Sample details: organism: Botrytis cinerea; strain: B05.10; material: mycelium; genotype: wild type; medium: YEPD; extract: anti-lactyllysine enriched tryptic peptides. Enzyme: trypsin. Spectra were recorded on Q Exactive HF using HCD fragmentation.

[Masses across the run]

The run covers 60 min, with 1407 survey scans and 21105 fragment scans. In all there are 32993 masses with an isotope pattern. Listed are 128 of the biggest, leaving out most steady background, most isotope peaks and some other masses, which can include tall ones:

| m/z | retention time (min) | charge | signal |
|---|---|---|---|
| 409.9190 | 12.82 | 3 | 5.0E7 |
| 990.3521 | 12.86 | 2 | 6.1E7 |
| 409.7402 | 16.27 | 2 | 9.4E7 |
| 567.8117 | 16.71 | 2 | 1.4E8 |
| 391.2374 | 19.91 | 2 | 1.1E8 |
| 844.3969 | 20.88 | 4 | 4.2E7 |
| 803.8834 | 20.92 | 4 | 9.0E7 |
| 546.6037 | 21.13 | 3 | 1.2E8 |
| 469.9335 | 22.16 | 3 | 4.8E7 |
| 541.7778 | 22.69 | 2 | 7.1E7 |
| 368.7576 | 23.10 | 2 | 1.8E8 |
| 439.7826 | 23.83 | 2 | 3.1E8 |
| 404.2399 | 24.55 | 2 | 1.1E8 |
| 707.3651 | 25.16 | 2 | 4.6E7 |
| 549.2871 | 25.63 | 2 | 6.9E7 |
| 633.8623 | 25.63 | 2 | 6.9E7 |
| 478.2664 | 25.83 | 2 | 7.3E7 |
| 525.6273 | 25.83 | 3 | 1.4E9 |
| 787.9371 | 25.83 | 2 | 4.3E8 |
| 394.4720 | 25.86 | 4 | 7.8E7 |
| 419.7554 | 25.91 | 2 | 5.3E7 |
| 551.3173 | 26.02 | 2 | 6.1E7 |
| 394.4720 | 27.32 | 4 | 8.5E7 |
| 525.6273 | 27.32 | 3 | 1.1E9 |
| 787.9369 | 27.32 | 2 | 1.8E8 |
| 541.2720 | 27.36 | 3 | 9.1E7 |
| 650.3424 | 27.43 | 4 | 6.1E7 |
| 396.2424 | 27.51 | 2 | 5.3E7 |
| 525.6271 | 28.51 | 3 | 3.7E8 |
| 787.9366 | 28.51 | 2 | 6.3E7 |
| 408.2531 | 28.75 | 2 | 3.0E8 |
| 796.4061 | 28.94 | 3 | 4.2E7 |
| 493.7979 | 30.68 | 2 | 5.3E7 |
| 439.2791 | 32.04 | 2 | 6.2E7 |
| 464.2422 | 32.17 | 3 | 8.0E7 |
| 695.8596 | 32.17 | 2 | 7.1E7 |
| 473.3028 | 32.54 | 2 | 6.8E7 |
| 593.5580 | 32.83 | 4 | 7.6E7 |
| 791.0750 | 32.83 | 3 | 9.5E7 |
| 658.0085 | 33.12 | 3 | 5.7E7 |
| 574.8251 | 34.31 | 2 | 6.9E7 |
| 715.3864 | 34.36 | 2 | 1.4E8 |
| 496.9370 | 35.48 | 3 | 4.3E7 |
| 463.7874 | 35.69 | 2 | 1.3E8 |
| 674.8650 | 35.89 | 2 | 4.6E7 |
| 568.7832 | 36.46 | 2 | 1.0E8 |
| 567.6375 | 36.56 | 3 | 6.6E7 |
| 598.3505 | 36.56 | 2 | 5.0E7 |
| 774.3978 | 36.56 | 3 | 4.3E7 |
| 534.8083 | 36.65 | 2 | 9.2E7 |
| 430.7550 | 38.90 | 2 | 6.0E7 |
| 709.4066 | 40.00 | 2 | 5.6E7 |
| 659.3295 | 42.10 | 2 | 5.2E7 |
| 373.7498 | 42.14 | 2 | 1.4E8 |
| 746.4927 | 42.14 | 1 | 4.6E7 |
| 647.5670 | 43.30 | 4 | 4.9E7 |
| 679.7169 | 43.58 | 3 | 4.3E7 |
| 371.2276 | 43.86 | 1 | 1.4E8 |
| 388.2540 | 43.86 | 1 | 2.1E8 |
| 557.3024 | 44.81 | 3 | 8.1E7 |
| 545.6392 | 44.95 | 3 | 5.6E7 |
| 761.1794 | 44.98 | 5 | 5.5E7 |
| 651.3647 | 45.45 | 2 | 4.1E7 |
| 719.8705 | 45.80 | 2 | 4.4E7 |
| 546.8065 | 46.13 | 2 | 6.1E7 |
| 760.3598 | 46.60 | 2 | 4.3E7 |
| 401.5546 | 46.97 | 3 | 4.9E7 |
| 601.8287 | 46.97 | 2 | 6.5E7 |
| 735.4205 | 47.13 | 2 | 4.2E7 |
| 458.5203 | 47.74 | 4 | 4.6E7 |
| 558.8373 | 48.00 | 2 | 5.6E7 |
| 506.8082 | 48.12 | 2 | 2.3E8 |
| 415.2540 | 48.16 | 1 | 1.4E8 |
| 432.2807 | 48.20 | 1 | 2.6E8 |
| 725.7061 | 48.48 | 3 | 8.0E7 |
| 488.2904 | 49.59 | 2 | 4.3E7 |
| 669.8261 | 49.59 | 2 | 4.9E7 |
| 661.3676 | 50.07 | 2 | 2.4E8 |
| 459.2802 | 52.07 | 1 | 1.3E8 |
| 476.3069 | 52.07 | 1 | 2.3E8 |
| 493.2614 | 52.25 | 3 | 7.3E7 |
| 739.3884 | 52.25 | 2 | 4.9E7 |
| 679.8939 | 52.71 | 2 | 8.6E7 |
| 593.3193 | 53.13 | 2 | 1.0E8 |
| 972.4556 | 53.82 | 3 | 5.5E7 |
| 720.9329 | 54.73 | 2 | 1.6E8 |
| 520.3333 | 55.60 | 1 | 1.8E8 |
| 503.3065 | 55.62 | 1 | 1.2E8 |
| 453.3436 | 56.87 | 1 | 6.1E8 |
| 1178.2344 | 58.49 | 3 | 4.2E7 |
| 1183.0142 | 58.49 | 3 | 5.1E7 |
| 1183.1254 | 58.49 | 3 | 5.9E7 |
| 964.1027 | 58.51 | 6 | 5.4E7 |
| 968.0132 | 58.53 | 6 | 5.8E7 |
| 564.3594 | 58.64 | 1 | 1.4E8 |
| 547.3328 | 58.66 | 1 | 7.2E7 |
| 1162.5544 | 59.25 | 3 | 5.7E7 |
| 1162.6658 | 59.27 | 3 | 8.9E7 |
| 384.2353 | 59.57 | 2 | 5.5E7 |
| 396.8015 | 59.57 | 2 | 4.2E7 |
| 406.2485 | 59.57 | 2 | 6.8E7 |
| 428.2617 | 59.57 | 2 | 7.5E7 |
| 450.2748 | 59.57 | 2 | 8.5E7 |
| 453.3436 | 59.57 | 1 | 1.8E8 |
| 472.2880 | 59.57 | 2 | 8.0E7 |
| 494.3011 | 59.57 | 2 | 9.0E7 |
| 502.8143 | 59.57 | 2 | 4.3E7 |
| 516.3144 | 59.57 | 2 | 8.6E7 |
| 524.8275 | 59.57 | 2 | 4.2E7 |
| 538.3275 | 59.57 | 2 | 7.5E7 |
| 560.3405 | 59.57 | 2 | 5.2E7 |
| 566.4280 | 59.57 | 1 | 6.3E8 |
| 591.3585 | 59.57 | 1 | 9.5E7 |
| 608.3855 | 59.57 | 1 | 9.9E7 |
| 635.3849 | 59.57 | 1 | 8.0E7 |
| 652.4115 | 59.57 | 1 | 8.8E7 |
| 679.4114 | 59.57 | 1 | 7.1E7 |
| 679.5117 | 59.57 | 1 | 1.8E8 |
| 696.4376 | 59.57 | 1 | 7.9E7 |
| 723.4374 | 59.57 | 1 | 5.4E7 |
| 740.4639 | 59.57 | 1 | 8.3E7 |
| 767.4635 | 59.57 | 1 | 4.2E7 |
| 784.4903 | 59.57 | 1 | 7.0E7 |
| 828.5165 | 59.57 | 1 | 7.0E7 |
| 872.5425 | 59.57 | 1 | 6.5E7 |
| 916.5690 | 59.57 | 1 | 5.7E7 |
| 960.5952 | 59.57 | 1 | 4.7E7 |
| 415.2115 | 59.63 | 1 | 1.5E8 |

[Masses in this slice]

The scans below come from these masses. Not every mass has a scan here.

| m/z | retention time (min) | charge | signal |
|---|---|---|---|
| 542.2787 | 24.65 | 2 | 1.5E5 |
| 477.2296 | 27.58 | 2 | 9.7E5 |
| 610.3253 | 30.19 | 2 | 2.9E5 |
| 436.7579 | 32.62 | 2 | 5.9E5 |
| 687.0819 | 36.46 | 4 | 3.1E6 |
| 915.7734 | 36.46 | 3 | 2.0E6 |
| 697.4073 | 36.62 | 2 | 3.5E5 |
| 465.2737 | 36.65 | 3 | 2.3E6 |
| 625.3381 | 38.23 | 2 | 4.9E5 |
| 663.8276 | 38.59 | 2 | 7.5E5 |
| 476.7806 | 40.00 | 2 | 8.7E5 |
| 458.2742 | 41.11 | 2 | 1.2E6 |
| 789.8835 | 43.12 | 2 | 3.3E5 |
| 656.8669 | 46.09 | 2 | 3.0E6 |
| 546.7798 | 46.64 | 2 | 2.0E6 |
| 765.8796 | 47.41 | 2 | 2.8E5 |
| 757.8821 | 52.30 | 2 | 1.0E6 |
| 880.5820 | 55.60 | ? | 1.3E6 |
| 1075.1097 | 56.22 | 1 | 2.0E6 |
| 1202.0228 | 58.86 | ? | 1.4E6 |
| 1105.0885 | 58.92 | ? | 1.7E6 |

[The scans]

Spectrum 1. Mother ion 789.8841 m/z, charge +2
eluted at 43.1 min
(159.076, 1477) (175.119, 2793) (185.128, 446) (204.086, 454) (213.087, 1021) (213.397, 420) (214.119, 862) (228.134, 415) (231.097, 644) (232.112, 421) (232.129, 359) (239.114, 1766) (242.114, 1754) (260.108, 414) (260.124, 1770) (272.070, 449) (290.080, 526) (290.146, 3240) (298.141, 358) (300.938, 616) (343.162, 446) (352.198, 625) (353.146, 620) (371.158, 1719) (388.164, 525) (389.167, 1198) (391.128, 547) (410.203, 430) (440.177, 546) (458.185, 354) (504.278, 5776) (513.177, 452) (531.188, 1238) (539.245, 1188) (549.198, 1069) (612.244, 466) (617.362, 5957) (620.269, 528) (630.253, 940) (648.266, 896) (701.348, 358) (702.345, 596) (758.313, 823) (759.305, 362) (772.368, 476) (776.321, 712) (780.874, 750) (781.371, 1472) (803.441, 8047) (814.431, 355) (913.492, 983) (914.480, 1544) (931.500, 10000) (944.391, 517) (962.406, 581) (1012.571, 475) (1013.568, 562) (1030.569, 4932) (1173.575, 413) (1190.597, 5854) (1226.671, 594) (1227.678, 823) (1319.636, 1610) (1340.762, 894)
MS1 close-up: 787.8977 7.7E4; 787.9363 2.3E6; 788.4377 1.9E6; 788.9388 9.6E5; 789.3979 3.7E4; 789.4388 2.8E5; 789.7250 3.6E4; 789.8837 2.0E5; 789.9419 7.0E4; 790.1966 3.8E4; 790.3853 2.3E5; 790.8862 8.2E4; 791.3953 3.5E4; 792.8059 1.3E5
Proposed peptide: TGTEC(+57.02)VQWLK(+86.04)DR
Confidence in the match: 90%
Matched peaks:
b2: 159.08
y1: 175.12
int(TE-H2O): 213.09
int(VQ): 228.13
int(TE): 231.10
int(C(+57.02)V-CO): 232.11
a3: 232.13
b3-H2O: 242.11
int(C(+57.02)V): 260.11
b3: 260.12
int(EC(+57.02)-H2O): 272.07
int(EC(+57.02)): 290.08
y2: 290.15
b4-H2O: 371.16
int(C(+57.02)VQ): 388.16
b4: 389.17
int(TEC(+57.02)): 391.13
y3: 504.28
b5-H2O: 531.19
b5: 549.20
y4: 617.36
a6: 620.27
b6-H2O: 630.25
b6: 648.27
b7-H2O: 758.31
b7-NH3: 759.31
b7: 776.32
parent-H2O 2+: 780.87
parent-NH3 2+: 781.37
y5: 803.44
y6-H2O: 913.49
y6-NH3: 914.48
y6: 931.50
b8-H2O: 944.39
b8: 962.41
y7: 1030.57
y8-NH3: 1173.58
y8: 1190.60
y9: 1319.64

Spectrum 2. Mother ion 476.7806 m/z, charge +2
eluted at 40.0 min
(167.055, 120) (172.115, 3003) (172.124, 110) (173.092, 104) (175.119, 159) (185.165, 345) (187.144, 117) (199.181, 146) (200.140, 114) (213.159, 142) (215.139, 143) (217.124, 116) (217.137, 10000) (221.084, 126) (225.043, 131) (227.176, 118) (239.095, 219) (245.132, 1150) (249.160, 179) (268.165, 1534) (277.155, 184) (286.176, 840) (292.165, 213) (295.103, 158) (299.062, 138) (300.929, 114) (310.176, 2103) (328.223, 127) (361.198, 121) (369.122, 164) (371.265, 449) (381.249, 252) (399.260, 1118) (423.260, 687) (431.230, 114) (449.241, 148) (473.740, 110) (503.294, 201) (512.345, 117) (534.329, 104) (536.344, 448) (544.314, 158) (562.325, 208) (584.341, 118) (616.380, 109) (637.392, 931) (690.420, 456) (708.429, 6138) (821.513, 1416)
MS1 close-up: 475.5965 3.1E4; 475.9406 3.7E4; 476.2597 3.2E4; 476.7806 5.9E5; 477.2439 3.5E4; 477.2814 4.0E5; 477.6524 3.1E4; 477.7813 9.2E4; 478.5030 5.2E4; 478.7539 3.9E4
Proposed peptide: MIATLIYK
Confidence in the match: 99%
Matched peaks:
int(AT): 173.09
int(TL-CO): 187.14
int(LI-CO): 199.18
int(TL): 215.14
a2: 217.14
int(LI): 227.18
b2: 245.13
int(IY-CO): 249.16
int(IAT-H2O): 268.17
int(IY): 277.16
int(IAT): 286.18
y2-H2O: 292.17
y2: 310.18
int(TLI): 328.22
int(IATL): 399.26
y3: 423.26
y4: 536.34
y5: 637.39
y6-H2O: 690.42
y6: 708.43
y7: 821.51

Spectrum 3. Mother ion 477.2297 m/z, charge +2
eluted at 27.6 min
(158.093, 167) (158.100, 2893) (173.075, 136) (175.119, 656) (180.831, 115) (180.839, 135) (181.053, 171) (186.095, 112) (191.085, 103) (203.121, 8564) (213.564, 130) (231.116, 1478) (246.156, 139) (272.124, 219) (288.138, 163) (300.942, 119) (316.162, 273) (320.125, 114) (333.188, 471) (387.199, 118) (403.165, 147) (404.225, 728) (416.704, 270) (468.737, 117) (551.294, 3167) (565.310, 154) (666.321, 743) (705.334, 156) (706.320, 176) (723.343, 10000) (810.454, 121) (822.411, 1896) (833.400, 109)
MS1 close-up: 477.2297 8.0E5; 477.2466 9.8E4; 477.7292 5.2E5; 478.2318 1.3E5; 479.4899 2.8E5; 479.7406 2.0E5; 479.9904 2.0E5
Proposed peptide: MVGDFASAR
Confidence in the match: 99%
Matched peaks:
y1-NH3: 158.09
y1: 175.12
a2: 203.12
b2: 231.12
y2: 246.16
int(VGD): 272.12
b3: 288.14
y3-NH3: 316.16
int(GDF): 320.13
y3: 333.19
y4-NH3: 387.20
b4: 403.17
y4: 404.23
y5: 551.29
y6: 666.32
y7-H2O: 705.33
y7-NH3: 706.32
y7: 723.34
y8: 822.41

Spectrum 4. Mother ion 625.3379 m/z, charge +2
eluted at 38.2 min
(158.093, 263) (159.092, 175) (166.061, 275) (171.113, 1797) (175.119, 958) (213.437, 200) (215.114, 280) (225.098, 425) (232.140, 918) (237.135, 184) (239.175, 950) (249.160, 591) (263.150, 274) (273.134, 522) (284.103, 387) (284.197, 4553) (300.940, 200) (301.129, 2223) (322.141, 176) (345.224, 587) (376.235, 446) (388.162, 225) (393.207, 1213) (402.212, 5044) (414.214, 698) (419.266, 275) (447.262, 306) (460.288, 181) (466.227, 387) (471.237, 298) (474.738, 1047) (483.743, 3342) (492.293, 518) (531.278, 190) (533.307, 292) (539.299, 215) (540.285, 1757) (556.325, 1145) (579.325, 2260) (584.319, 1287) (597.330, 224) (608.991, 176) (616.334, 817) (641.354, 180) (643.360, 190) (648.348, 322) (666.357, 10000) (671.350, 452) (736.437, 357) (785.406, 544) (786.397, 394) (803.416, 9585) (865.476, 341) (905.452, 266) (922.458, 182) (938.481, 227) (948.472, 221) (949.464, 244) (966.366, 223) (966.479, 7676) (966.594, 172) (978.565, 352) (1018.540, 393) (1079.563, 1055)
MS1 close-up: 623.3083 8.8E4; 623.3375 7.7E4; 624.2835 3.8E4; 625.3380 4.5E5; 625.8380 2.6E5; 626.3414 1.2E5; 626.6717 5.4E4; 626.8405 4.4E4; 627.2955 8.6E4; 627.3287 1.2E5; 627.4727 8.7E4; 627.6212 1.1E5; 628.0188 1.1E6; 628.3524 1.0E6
Proposed peptide: GLIYHSSFIGR
Confidence in the match: 99%
Matched peaks:
y1-NH3: 158.09
b2: 171.11
y1: 175.12
y2-NH3: 215.11
int(HS): 225.10
y2: 232.14
int(YH-CO): 273.13
b3: 284.20
int(YH): 301.13
int(SSF): 322.14
y3: 345.22
int(YHS): 388.16
y7-H2O 2+: 393.21
y7 2+: 402.21
int(IYH): 414.21
a4: 419.27
b4: 447.26
y8-H2O 2+: 474.74
y8 2+: 483.74
y4: 492.29
y9-H2O 2+: 531.28
y9 2+: 540.29
a5: 556.33
y5: 579.33
b5: 584.32
parent-H2O 2+: 616.33
a6: 643.36
y6-H2O: 648.35
y6: 666.36
b6: 671.35
y7-H2O: 785.41
y7-NH3: 786.40
y7: 803.42
b8: 905.45
y8-H2O: 948.47
y8: 966.48
b9: 1018.54
y9: 1079.56

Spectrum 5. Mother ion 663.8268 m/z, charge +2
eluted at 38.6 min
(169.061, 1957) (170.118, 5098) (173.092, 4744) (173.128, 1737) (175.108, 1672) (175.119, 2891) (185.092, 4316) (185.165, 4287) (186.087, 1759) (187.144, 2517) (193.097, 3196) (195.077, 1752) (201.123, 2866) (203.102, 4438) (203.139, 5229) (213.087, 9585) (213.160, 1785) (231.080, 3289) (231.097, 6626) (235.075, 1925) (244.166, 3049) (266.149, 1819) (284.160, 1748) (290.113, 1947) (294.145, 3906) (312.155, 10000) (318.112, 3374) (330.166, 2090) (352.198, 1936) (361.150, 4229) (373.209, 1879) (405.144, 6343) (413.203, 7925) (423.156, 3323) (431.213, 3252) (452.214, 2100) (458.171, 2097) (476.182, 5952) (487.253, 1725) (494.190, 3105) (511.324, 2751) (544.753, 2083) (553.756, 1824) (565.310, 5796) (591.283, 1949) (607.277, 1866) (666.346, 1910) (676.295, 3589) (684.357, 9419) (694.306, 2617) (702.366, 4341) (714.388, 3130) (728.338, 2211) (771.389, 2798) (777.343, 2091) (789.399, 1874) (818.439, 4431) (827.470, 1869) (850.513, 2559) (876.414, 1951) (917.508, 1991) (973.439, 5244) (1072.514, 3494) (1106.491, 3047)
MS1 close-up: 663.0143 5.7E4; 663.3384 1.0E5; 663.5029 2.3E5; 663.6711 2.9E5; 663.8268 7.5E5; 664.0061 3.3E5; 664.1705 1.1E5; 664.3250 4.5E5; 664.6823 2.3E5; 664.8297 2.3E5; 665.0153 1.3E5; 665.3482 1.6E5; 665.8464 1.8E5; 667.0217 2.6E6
Proposed peptide: ETVTGK(+86.04)SSM(+15.99)TAL
Confidence in the match: 90%
Matched peaks:
a2: 203.10
y2: 203.14
b2-H2O: 213.09
b2: 231.10
b3-H2O: 312.16
b3: 330.17
int(TGK(+86.04)): 373.21
b4-H2O: 413.20
int(SSM(+15.99)T): 423.16
b4: 431.21
b10-H2O 2+: 553.76
y6-H2O: 607.28
b6-H2O: 684.36
b6: 702.37
b7-H2O: 771.39
b7: 789.40

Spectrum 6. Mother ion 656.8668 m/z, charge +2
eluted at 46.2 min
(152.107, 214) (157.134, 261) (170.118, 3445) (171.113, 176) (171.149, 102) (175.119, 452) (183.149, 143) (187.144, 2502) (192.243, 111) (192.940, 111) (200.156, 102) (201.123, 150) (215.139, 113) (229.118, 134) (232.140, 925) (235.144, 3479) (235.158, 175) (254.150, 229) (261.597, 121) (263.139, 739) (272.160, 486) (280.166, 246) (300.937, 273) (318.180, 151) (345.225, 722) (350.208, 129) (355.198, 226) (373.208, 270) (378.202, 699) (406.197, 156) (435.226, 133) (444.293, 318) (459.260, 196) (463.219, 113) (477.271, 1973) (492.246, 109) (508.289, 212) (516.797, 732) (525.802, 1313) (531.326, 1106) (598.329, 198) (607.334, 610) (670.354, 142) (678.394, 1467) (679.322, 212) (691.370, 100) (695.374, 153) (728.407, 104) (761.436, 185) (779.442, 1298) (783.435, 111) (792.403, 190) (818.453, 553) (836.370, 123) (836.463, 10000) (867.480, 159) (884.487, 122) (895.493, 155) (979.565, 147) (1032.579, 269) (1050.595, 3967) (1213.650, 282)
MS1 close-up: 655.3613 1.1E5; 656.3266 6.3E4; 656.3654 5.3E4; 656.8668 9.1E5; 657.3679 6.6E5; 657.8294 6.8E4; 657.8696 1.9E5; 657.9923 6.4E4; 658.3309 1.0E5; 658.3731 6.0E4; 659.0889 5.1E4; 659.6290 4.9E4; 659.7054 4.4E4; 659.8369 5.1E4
Proposed peptide: VYK(+86.04)GTFSVLGR
Confidence in the match: 90%
Matched peaks:
int(LG): 171.11
y1: 175.12
y2: 232.14
a2: 235.14
b2: 263.14
int(K(+86.04)G): 272.16
y3: 345.23
int(YK(+86.04)-CO): 350.21
int(K(+86.04)GT-H2O): 355.20
int(K(+86.04)GT): 373.21
int(YK(+86.04)): 378.20
b7 2+: 435.23
y4: 444.29
b3-H2O: 459.26
b3: 477.27
y9-H2O 2+: 516.80
y9 2+: 525.80
y5: 531.33
y10-H2O 2+: 598.33
y10 2+: 607.33
y6: 678.39
y7-H2O: 761.44
y7: 779.44
y8-H2O: 818.45
y8: 836.46
y9-H2O: 1032.58
y9: 1050.60
y10: 1213.65

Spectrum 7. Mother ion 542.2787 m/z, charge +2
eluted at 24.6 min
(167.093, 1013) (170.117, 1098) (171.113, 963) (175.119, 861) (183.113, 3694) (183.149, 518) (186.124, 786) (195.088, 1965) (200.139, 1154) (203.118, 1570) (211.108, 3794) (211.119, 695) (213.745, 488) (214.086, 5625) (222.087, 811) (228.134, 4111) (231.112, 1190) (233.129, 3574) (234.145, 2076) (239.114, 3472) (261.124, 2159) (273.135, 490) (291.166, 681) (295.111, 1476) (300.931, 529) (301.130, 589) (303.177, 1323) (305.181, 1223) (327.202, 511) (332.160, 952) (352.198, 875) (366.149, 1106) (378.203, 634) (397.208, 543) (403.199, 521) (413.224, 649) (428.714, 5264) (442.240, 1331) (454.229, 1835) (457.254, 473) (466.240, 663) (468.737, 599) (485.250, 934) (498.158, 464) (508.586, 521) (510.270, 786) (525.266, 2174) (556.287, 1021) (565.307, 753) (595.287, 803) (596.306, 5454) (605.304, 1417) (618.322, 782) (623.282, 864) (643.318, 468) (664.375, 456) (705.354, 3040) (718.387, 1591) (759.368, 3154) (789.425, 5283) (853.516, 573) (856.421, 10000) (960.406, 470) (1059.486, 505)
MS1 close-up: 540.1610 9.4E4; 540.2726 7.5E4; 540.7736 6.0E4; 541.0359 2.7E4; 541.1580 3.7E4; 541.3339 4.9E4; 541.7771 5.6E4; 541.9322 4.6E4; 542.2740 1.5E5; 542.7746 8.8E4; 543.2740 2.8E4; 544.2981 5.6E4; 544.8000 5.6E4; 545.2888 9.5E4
Proposed peptide: LNPYAAGYSK
Confidence in the match: 98%
Matched peaks:
a2: 200.14
b2-NH3: 211.11
b2: 228.13
y2: 234.15
int(PYA): 332.16
y3: 397.21
int(PYAA): 403.20
y8 2+: 428.71
y4: 454.23
y5: 525.27
y6: 596.31
int(PYAAGY): 623.28
y7: 759.37
y8: 856.42

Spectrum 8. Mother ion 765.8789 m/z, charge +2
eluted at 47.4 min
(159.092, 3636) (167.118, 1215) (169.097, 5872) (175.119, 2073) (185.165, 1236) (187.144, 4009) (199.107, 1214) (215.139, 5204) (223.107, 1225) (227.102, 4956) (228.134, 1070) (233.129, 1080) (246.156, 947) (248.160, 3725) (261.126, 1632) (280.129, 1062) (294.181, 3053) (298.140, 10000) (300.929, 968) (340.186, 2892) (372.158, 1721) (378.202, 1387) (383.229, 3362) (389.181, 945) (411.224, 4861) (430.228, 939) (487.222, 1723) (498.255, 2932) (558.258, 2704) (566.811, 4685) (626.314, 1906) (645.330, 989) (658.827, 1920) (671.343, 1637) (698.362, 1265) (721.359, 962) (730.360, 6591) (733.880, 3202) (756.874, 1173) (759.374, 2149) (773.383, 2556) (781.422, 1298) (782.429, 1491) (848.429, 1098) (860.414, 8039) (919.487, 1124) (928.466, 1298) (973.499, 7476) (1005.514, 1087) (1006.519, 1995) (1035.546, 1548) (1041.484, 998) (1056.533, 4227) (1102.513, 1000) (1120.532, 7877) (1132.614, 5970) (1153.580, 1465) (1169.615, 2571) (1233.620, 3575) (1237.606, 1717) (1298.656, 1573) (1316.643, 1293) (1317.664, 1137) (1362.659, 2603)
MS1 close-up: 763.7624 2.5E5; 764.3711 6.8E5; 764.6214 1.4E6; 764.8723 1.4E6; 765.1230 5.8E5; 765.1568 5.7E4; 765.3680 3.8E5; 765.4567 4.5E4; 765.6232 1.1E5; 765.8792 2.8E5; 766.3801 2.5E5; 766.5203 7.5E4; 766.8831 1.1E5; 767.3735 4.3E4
Proposed peptide: APEIM(+15.99)LSFQSYTK
Confidence in the match: 99%
Matched peaks:
b2: 169.10
int(PE-CO): 199.11
int(PE): 227.10
y2: 248.16
int(IM(+15.99)): 261.13
b3-H2O: 280.13
b3: 298.14
int(PEI): 340.19
a4: 383.23
b4: 411.22
int(PEIM(+15.99)): 487.22
y4: 498.26
b5: 558.26
y5: 626.31
b6: 671.34
y12-CH4SO 2+: 698.36
y12-H2O 2+: 721.36
y12 2+: 730.36
parent-CH4SO 2+: 733.88
parent-H2O 2+: 756.87
y6: 773.38
y7: 860.41
y8: 973.50
y9-CH4SO: 1056.53
b10: 1120.53
y10-CH4SO: 1169.62
y10: 1233.62
y11-CH4SO: 1298.66
y11: 1362.66

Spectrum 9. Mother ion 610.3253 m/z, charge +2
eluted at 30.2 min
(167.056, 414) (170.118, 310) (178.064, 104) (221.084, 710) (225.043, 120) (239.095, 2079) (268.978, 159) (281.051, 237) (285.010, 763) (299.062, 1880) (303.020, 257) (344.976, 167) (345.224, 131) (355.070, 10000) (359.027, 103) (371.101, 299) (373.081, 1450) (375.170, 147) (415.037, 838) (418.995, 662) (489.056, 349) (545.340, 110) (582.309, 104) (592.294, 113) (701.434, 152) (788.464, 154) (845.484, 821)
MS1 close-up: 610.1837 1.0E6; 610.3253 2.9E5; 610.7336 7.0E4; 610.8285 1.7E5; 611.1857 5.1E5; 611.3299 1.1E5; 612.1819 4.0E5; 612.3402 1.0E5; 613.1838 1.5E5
Proposed peptide: C(+57.02)K(+86.04)GSGVTVGLR
Confidence in the match: 40%
Could also be: another sequence or form (prob. 60%)
Matched peaks:
y3: 345.22
b2: 375.17
y5: 545.34
y7: 701.43
y8: 788.46
y9: 845.48

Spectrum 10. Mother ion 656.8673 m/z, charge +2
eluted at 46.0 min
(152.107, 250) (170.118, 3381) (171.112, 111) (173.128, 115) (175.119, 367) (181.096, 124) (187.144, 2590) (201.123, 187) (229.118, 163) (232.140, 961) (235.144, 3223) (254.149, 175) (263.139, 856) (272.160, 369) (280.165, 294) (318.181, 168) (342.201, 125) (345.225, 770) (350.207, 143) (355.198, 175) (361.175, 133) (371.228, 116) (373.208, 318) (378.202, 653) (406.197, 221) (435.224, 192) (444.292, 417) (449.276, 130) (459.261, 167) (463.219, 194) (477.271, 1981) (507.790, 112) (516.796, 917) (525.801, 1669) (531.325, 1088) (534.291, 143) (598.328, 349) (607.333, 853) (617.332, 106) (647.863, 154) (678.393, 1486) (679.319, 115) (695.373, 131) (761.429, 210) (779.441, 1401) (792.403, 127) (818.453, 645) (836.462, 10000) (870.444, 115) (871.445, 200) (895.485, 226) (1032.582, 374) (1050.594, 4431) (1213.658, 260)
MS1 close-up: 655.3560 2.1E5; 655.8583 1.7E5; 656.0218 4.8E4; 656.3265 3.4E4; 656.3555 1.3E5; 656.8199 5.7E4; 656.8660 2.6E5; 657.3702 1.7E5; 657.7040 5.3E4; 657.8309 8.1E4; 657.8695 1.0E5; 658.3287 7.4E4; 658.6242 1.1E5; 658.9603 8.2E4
The same precursor as scan 6 and at about the same time. Recurring here: that scan's y5, y6, y7, y8, y9, y9 2+, y10 and y10 2+.
Proposed peptide: VYK(+86.04)GTFSVLGR
Confidence in the match: 90%
Matched peaks:
int(LG): 171.11
y1: 175.12
y2: 232.14
a2: 235.14
b2: 263.14
int(K(+86.04)G): 272.16
y3: 345.23
int(YK(+86.04)-CO): 350.21
int(K(+86.04)GT-H2O): 355.20
int(K(+86.04)GT): 373.21
int(YK(+86.04)): 378.20
b7 2+: 435.22
y4: 444.29
a3: 449.28
b3-H2O: 459.26
b3: 477.27
y9-H2O 2+: 516.80
y9 2+: 525.80
y5: 531.33
b4: 534.29
y10-H2O 2+: 598.33
y10 2+: 607.33
b5-H2O: 617.33
parent-H2O 2+: 647.86
y6: 678.39
y7-H2O: 761.43
y7: 779.44
y8-H2O: 818.45
y8: 836.46
y9-H2O: 1032.58
y9: 1050.59
y10: 1213.66

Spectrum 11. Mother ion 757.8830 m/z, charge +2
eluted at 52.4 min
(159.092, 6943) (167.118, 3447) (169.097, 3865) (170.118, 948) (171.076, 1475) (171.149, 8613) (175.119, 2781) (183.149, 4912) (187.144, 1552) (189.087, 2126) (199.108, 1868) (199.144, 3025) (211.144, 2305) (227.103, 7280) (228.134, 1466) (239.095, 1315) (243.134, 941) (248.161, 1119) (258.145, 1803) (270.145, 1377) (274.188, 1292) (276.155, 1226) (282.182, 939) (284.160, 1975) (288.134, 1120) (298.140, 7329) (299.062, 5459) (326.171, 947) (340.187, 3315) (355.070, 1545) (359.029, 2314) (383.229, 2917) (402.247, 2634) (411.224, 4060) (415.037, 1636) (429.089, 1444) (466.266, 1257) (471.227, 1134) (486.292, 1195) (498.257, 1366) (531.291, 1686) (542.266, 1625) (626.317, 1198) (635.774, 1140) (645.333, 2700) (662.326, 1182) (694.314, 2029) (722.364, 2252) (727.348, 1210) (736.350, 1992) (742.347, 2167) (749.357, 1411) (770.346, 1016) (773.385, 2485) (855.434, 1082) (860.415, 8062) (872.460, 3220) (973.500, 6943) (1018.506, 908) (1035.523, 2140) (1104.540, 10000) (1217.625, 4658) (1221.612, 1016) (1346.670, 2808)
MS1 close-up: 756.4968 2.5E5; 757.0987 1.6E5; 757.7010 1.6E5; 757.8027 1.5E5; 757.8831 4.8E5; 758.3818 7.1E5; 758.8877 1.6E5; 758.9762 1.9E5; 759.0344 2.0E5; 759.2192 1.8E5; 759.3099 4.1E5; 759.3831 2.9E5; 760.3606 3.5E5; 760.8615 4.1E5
Against scan 8, this peptide measures about 15.99 Da lighter. Recurring here: that scan's b3, b4, y2, y4, y5, y6, y7 and y8. Moved by the same mass, divided by the ion's charge: scan 8's b5 to 542.27, b10 to 1104.54, y10 to 1217.63, y11 to 1346.67, y12 2+ to 722.36.
Proposed peptide: APEIMLSFQSYTK
Confidence in the match: 99%
Matched peaks:
b2: 169.10
y2: 248.16
a3: 270.15
b3: 298.14
int(PEI): 340.19
a4: 383.23
b4: 411.22
int(PEIM): 471.23
y4: 498.26
b5: 542.27
y5: 626.32
y12 2+: 722.36
y6: 773.39
y7: 860.42
y8: 973.50
b10: 1104.54
y10: 1217.63
y11: 1346.67

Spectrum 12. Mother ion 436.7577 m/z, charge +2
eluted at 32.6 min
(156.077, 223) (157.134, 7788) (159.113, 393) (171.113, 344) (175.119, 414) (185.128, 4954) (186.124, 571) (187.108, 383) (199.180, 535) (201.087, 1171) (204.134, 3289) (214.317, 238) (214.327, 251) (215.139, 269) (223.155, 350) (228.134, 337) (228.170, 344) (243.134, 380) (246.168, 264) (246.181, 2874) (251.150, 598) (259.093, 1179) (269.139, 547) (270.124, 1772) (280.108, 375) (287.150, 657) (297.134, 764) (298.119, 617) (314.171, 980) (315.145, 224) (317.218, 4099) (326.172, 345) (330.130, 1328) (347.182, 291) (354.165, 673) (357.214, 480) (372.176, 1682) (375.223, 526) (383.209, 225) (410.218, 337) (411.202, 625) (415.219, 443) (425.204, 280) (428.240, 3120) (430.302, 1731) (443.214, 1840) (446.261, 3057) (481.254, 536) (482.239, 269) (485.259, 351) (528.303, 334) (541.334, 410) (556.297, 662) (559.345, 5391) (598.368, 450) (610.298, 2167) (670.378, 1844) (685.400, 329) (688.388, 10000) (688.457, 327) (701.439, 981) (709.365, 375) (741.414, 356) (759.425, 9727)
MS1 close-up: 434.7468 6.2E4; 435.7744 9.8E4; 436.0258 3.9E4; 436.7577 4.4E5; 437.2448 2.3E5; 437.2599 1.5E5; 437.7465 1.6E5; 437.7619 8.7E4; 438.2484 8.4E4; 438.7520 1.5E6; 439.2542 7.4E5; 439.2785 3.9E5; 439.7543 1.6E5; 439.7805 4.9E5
Proposed peptide: LAEEILGK
Confidence in the match: 99%
Matched peaks:
a2: 157.13
int(LG): 171.11
b2: 185.13
y2-H2O: 186.12
y2-NH3: 187.11
int(AE): 201.09
y2: 204.13
int(EI-CO): 215.14
int(EI): 243.13
int(EE): 259.09
b3: 314.17
y3: 317.22
int(AEE): 330.13
int(EEI-H2O): 354.17
int(EEI): 372.18
a4: 415.22
b4-H2O: 425.20
y4: 430.30
b4: 443.21
int(EEIL): 485.26
a5: 528.30
y5-H2O: 541.33
b5: 556.30
y5: 559.35
y6-H2O: 670.38
y6: 688.39
y7-H2O: 741.41
y7: 759.43

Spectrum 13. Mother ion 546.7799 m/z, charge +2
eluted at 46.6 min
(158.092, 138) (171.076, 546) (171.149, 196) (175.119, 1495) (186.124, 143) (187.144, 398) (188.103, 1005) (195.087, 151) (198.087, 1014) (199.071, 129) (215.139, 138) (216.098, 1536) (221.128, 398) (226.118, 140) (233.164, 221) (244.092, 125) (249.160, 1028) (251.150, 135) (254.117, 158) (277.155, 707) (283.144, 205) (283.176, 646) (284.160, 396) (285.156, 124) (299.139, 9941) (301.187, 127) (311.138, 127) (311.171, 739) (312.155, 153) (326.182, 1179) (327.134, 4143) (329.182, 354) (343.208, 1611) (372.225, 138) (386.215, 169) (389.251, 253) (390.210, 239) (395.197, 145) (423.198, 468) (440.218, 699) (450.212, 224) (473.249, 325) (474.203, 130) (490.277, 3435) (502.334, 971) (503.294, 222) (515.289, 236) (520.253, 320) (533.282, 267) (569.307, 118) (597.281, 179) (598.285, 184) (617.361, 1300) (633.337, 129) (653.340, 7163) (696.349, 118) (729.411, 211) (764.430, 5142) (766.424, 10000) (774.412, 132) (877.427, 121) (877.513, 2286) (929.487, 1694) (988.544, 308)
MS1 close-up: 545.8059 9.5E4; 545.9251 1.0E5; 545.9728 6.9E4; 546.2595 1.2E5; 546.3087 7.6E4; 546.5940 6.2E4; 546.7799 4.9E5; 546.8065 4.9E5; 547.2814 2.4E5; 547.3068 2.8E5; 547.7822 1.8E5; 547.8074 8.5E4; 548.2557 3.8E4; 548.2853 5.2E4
Proposed peptide: YYLYFPAR
Confidence in the match: 99%
Matched peaks:
y1-NH3: 158.09
y1: 175.12
int(YL-CO): 249.16
int(YL): 277.16
int(YF-CO): 283.14
a2: 299.14
int(YF): 311.14
y3-NH3: 326.18
b2: 327.13
y3: 343.21
b3: 440.22
y4-NH3: 473.25
y4: 490.28
y5: 653.34
y6: 766.42
y7: 929.49

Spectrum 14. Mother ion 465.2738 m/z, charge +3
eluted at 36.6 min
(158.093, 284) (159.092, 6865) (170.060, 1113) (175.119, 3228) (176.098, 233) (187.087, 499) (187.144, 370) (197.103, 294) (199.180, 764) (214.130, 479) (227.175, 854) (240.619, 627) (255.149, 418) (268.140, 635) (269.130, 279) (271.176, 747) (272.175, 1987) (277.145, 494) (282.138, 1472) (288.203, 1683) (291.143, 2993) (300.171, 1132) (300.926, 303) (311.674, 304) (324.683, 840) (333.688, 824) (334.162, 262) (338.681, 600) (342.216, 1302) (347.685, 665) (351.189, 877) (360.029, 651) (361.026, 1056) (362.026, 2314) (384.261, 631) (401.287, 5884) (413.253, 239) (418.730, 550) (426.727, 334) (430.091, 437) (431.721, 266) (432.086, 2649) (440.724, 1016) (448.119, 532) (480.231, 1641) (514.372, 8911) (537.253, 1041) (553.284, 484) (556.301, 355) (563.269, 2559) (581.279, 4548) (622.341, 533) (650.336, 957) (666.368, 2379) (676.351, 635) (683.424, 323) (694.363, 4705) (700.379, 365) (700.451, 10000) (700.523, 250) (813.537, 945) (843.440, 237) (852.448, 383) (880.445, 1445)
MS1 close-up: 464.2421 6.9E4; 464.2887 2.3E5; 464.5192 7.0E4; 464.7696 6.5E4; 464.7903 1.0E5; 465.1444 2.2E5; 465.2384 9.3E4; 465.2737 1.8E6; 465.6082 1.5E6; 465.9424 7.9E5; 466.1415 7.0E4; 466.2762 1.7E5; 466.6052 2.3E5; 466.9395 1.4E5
Proposed peptide: GRHETIWIILR
Confidence in the match: 99%
Matched peaks:
y1-NH3: 158.09
Imm-W: 159.09
y1: 175.12
b3 2+: 176.10
b2-NH3: 197.10
int(II-CO): 199.18
b2: 214.13
int(II): 227.18
b4 2+: 240.62
y2-NH3: 271.18
int(IW-CO): 272.18
b5-H2O 2+: 282.14
y2: 288.20
b5 2+: 291.14
int(IW): 300.17
b3-NH3: 334.16
b6-H2O 2+: 338.68
y5-NH3 2+: 342.22
b6 2+: 347.69
b3: 351.19
y3-NH3: 384.26
y3: 401.29
int(IWI): 413.25
b7-H2O 2+: 431.72
b7 2+: 440.72
b4: 480.23
y4: 514.37
a5: 553.28
b5-H2O: 563.27
b5: 581.28
a6: 666.37
b6-H2O: 676.35
y5-NH3: 683.42
b6: 694.36
y5: 700.45
y6: 813.54
a7: 852.45
b7: 880.45

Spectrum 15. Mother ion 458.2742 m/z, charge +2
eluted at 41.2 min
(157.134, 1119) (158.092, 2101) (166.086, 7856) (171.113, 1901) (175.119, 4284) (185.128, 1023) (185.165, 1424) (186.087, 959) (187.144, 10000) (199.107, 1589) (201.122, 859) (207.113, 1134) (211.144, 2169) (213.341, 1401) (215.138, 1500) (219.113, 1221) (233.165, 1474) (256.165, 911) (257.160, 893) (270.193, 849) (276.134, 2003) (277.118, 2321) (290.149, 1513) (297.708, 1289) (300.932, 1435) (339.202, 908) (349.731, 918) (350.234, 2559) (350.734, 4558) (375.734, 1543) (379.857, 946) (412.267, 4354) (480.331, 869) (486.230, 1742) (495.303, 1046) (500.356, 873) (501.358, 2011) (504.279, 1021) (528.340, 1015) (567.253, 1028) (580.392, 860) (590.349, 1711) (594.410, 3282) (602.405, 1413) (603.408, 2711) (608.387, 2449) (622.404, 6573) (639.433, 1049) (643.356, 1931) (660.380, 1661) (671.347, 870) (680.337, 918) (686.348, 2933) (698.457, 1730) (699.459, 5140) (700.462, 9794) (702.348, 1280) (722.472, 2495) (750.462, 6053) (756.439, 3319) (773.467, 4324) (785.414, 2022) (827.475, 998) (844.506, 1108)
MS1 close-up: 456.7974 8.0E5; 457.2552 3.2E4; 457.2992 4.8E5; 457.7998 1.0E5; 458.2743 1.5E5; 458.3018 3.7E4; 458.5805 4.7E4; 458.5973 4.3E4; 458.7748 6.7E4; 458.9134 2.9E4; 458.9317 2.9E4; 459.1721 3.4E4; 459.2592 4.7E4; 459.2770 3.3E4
Proposed peptide: AALRPLQF
Confidence in the match: 99%
Matched peaks:
y1: 166.09
b3: 256.17
y2-H2O: 276.13
y2-NH3: 277.12
int(PLQ): 339.20
b7 2+: 375.73
b4: 412.27
int(LRPL): 480.33
int(RPLQ): 495.30
y4: 504.28
a6: 594.41
b6: 622.40
y5-NH3: 643.36
y5: 660.38
a7: 722.47
b7: 750.46
y6-NH3: 756.44
y6: 773.47
y7-NH3: 827.48
y7: 844.51

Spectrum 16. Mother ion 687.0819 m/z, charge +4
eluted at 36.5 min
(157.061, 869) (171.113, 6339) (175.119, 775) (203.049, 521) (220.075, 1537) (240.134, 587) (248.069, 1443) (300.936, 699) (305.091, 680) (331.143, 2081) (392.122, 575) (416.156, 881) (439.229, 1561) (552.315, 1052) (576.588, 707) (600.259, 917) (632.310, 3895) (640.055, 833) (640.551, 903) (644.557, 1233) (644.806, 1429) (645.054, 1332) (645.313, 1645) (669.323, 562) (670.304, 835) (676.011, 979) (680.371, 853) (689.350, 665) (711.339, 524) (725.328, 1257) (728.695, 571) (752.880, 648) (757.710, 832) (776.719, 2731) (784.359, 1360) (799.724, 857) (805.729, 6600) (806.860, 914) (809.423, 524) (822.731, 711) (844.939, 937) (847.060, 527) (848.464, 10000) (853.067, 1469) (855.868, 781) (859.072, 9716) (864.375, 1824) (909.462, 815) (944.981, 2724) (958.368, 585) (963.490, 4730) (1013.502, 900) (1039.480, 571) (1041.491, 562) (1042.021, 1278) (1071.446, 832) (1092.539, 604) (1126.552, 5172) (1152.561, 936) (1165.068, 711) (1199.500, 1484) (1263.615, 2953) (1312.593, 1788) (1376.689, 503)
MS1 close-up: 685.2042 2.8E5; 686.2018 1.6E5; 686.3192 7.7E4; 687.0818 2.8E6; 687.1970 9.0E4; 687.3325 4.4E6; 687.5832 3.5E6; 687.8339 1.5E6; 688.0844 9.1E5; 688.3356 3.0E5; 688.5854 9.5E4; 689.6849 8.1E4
Proposed peptide: AVC(+57.02)SGSTGHAEALQIHYDPAQITYR
Confidence in the match: 99%
Matched peaks:
b2: 171.11
y1: 175.12
int(C(+57.02)S-CO): 220.08
int(C(+57.02)S): 248.07
int(C(+57.02)SG): 305.09
b3: 331.14
int(C(+57.02)SGS): 392.12
int(HYD): 416.16
y3: 439.23
y4: 552.32
y10 2+: 632.31
y23 4+: 644.56
y23 4+ M+1: 644.81
y23 4+ M+2: 645.05
y24 4+: 669.32
y17 3+: 676.01
y5: 680.37
y19 3+: 728.70
y12 2+: 752.88
y20 3+: 757.71
y21 3+: 776.72
y22 3+: 805.73
y13 2+: 809.42
y14 2+: 844.94
y7: 848.46
y23 3+: 859.07
y15 2+: 909.46
y16 2+: 944.98
y8: 963.49
y17 2+: 1013.50
y18 2+: 1042.02
y19 2+: 1092.54
y9: 1126.55
y10: 1263.62
y11: 1376.69

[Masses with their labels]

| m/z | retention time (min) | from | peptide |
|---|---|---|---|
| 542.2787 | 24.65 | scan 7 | LNPYAAGYSK |
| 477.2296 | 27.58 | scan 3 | MVGDFASAR |
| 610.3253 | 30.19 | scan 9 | C(+57.02)K(+86.04)GSGVTVGLR (only a guess) |
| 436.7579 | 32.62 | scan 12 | LAEEILGK |
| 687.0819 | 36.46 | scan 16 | AVC(+57.02)SGSTGHAEALQIHYDPAQITYR |
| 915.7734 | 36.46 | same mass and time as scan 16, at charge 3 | AVC(+57.02)SGSTGHAEALQIHYDPAQITYR |
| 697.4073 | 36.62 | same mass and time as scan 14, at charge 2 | GRHETIWIILR |
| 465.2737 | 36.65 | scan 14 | GRHETIWIILR |
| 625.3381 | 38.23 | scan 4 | GLIYHSSFIGR |
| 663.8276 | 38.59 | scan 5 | ETVTGK(+86.04)SSM(+15.99)TAL |
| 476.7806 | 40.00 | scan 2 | MIATLIYK |
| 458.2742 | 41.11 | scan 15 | AALRPLQF |
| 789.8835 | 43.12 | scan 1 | TGTEC(+57.02)VQWLK(+86.04)DR |
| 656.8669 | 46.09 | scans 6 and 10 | VYK(+86.04)GTFSVLGR |
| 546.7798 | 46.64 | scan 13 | YYLYFPAR |
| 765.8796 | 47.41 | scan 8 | APEIM(+15.99)LSFQSYTK |
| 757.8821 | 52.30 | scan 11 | APEIMLSFQSYTK |
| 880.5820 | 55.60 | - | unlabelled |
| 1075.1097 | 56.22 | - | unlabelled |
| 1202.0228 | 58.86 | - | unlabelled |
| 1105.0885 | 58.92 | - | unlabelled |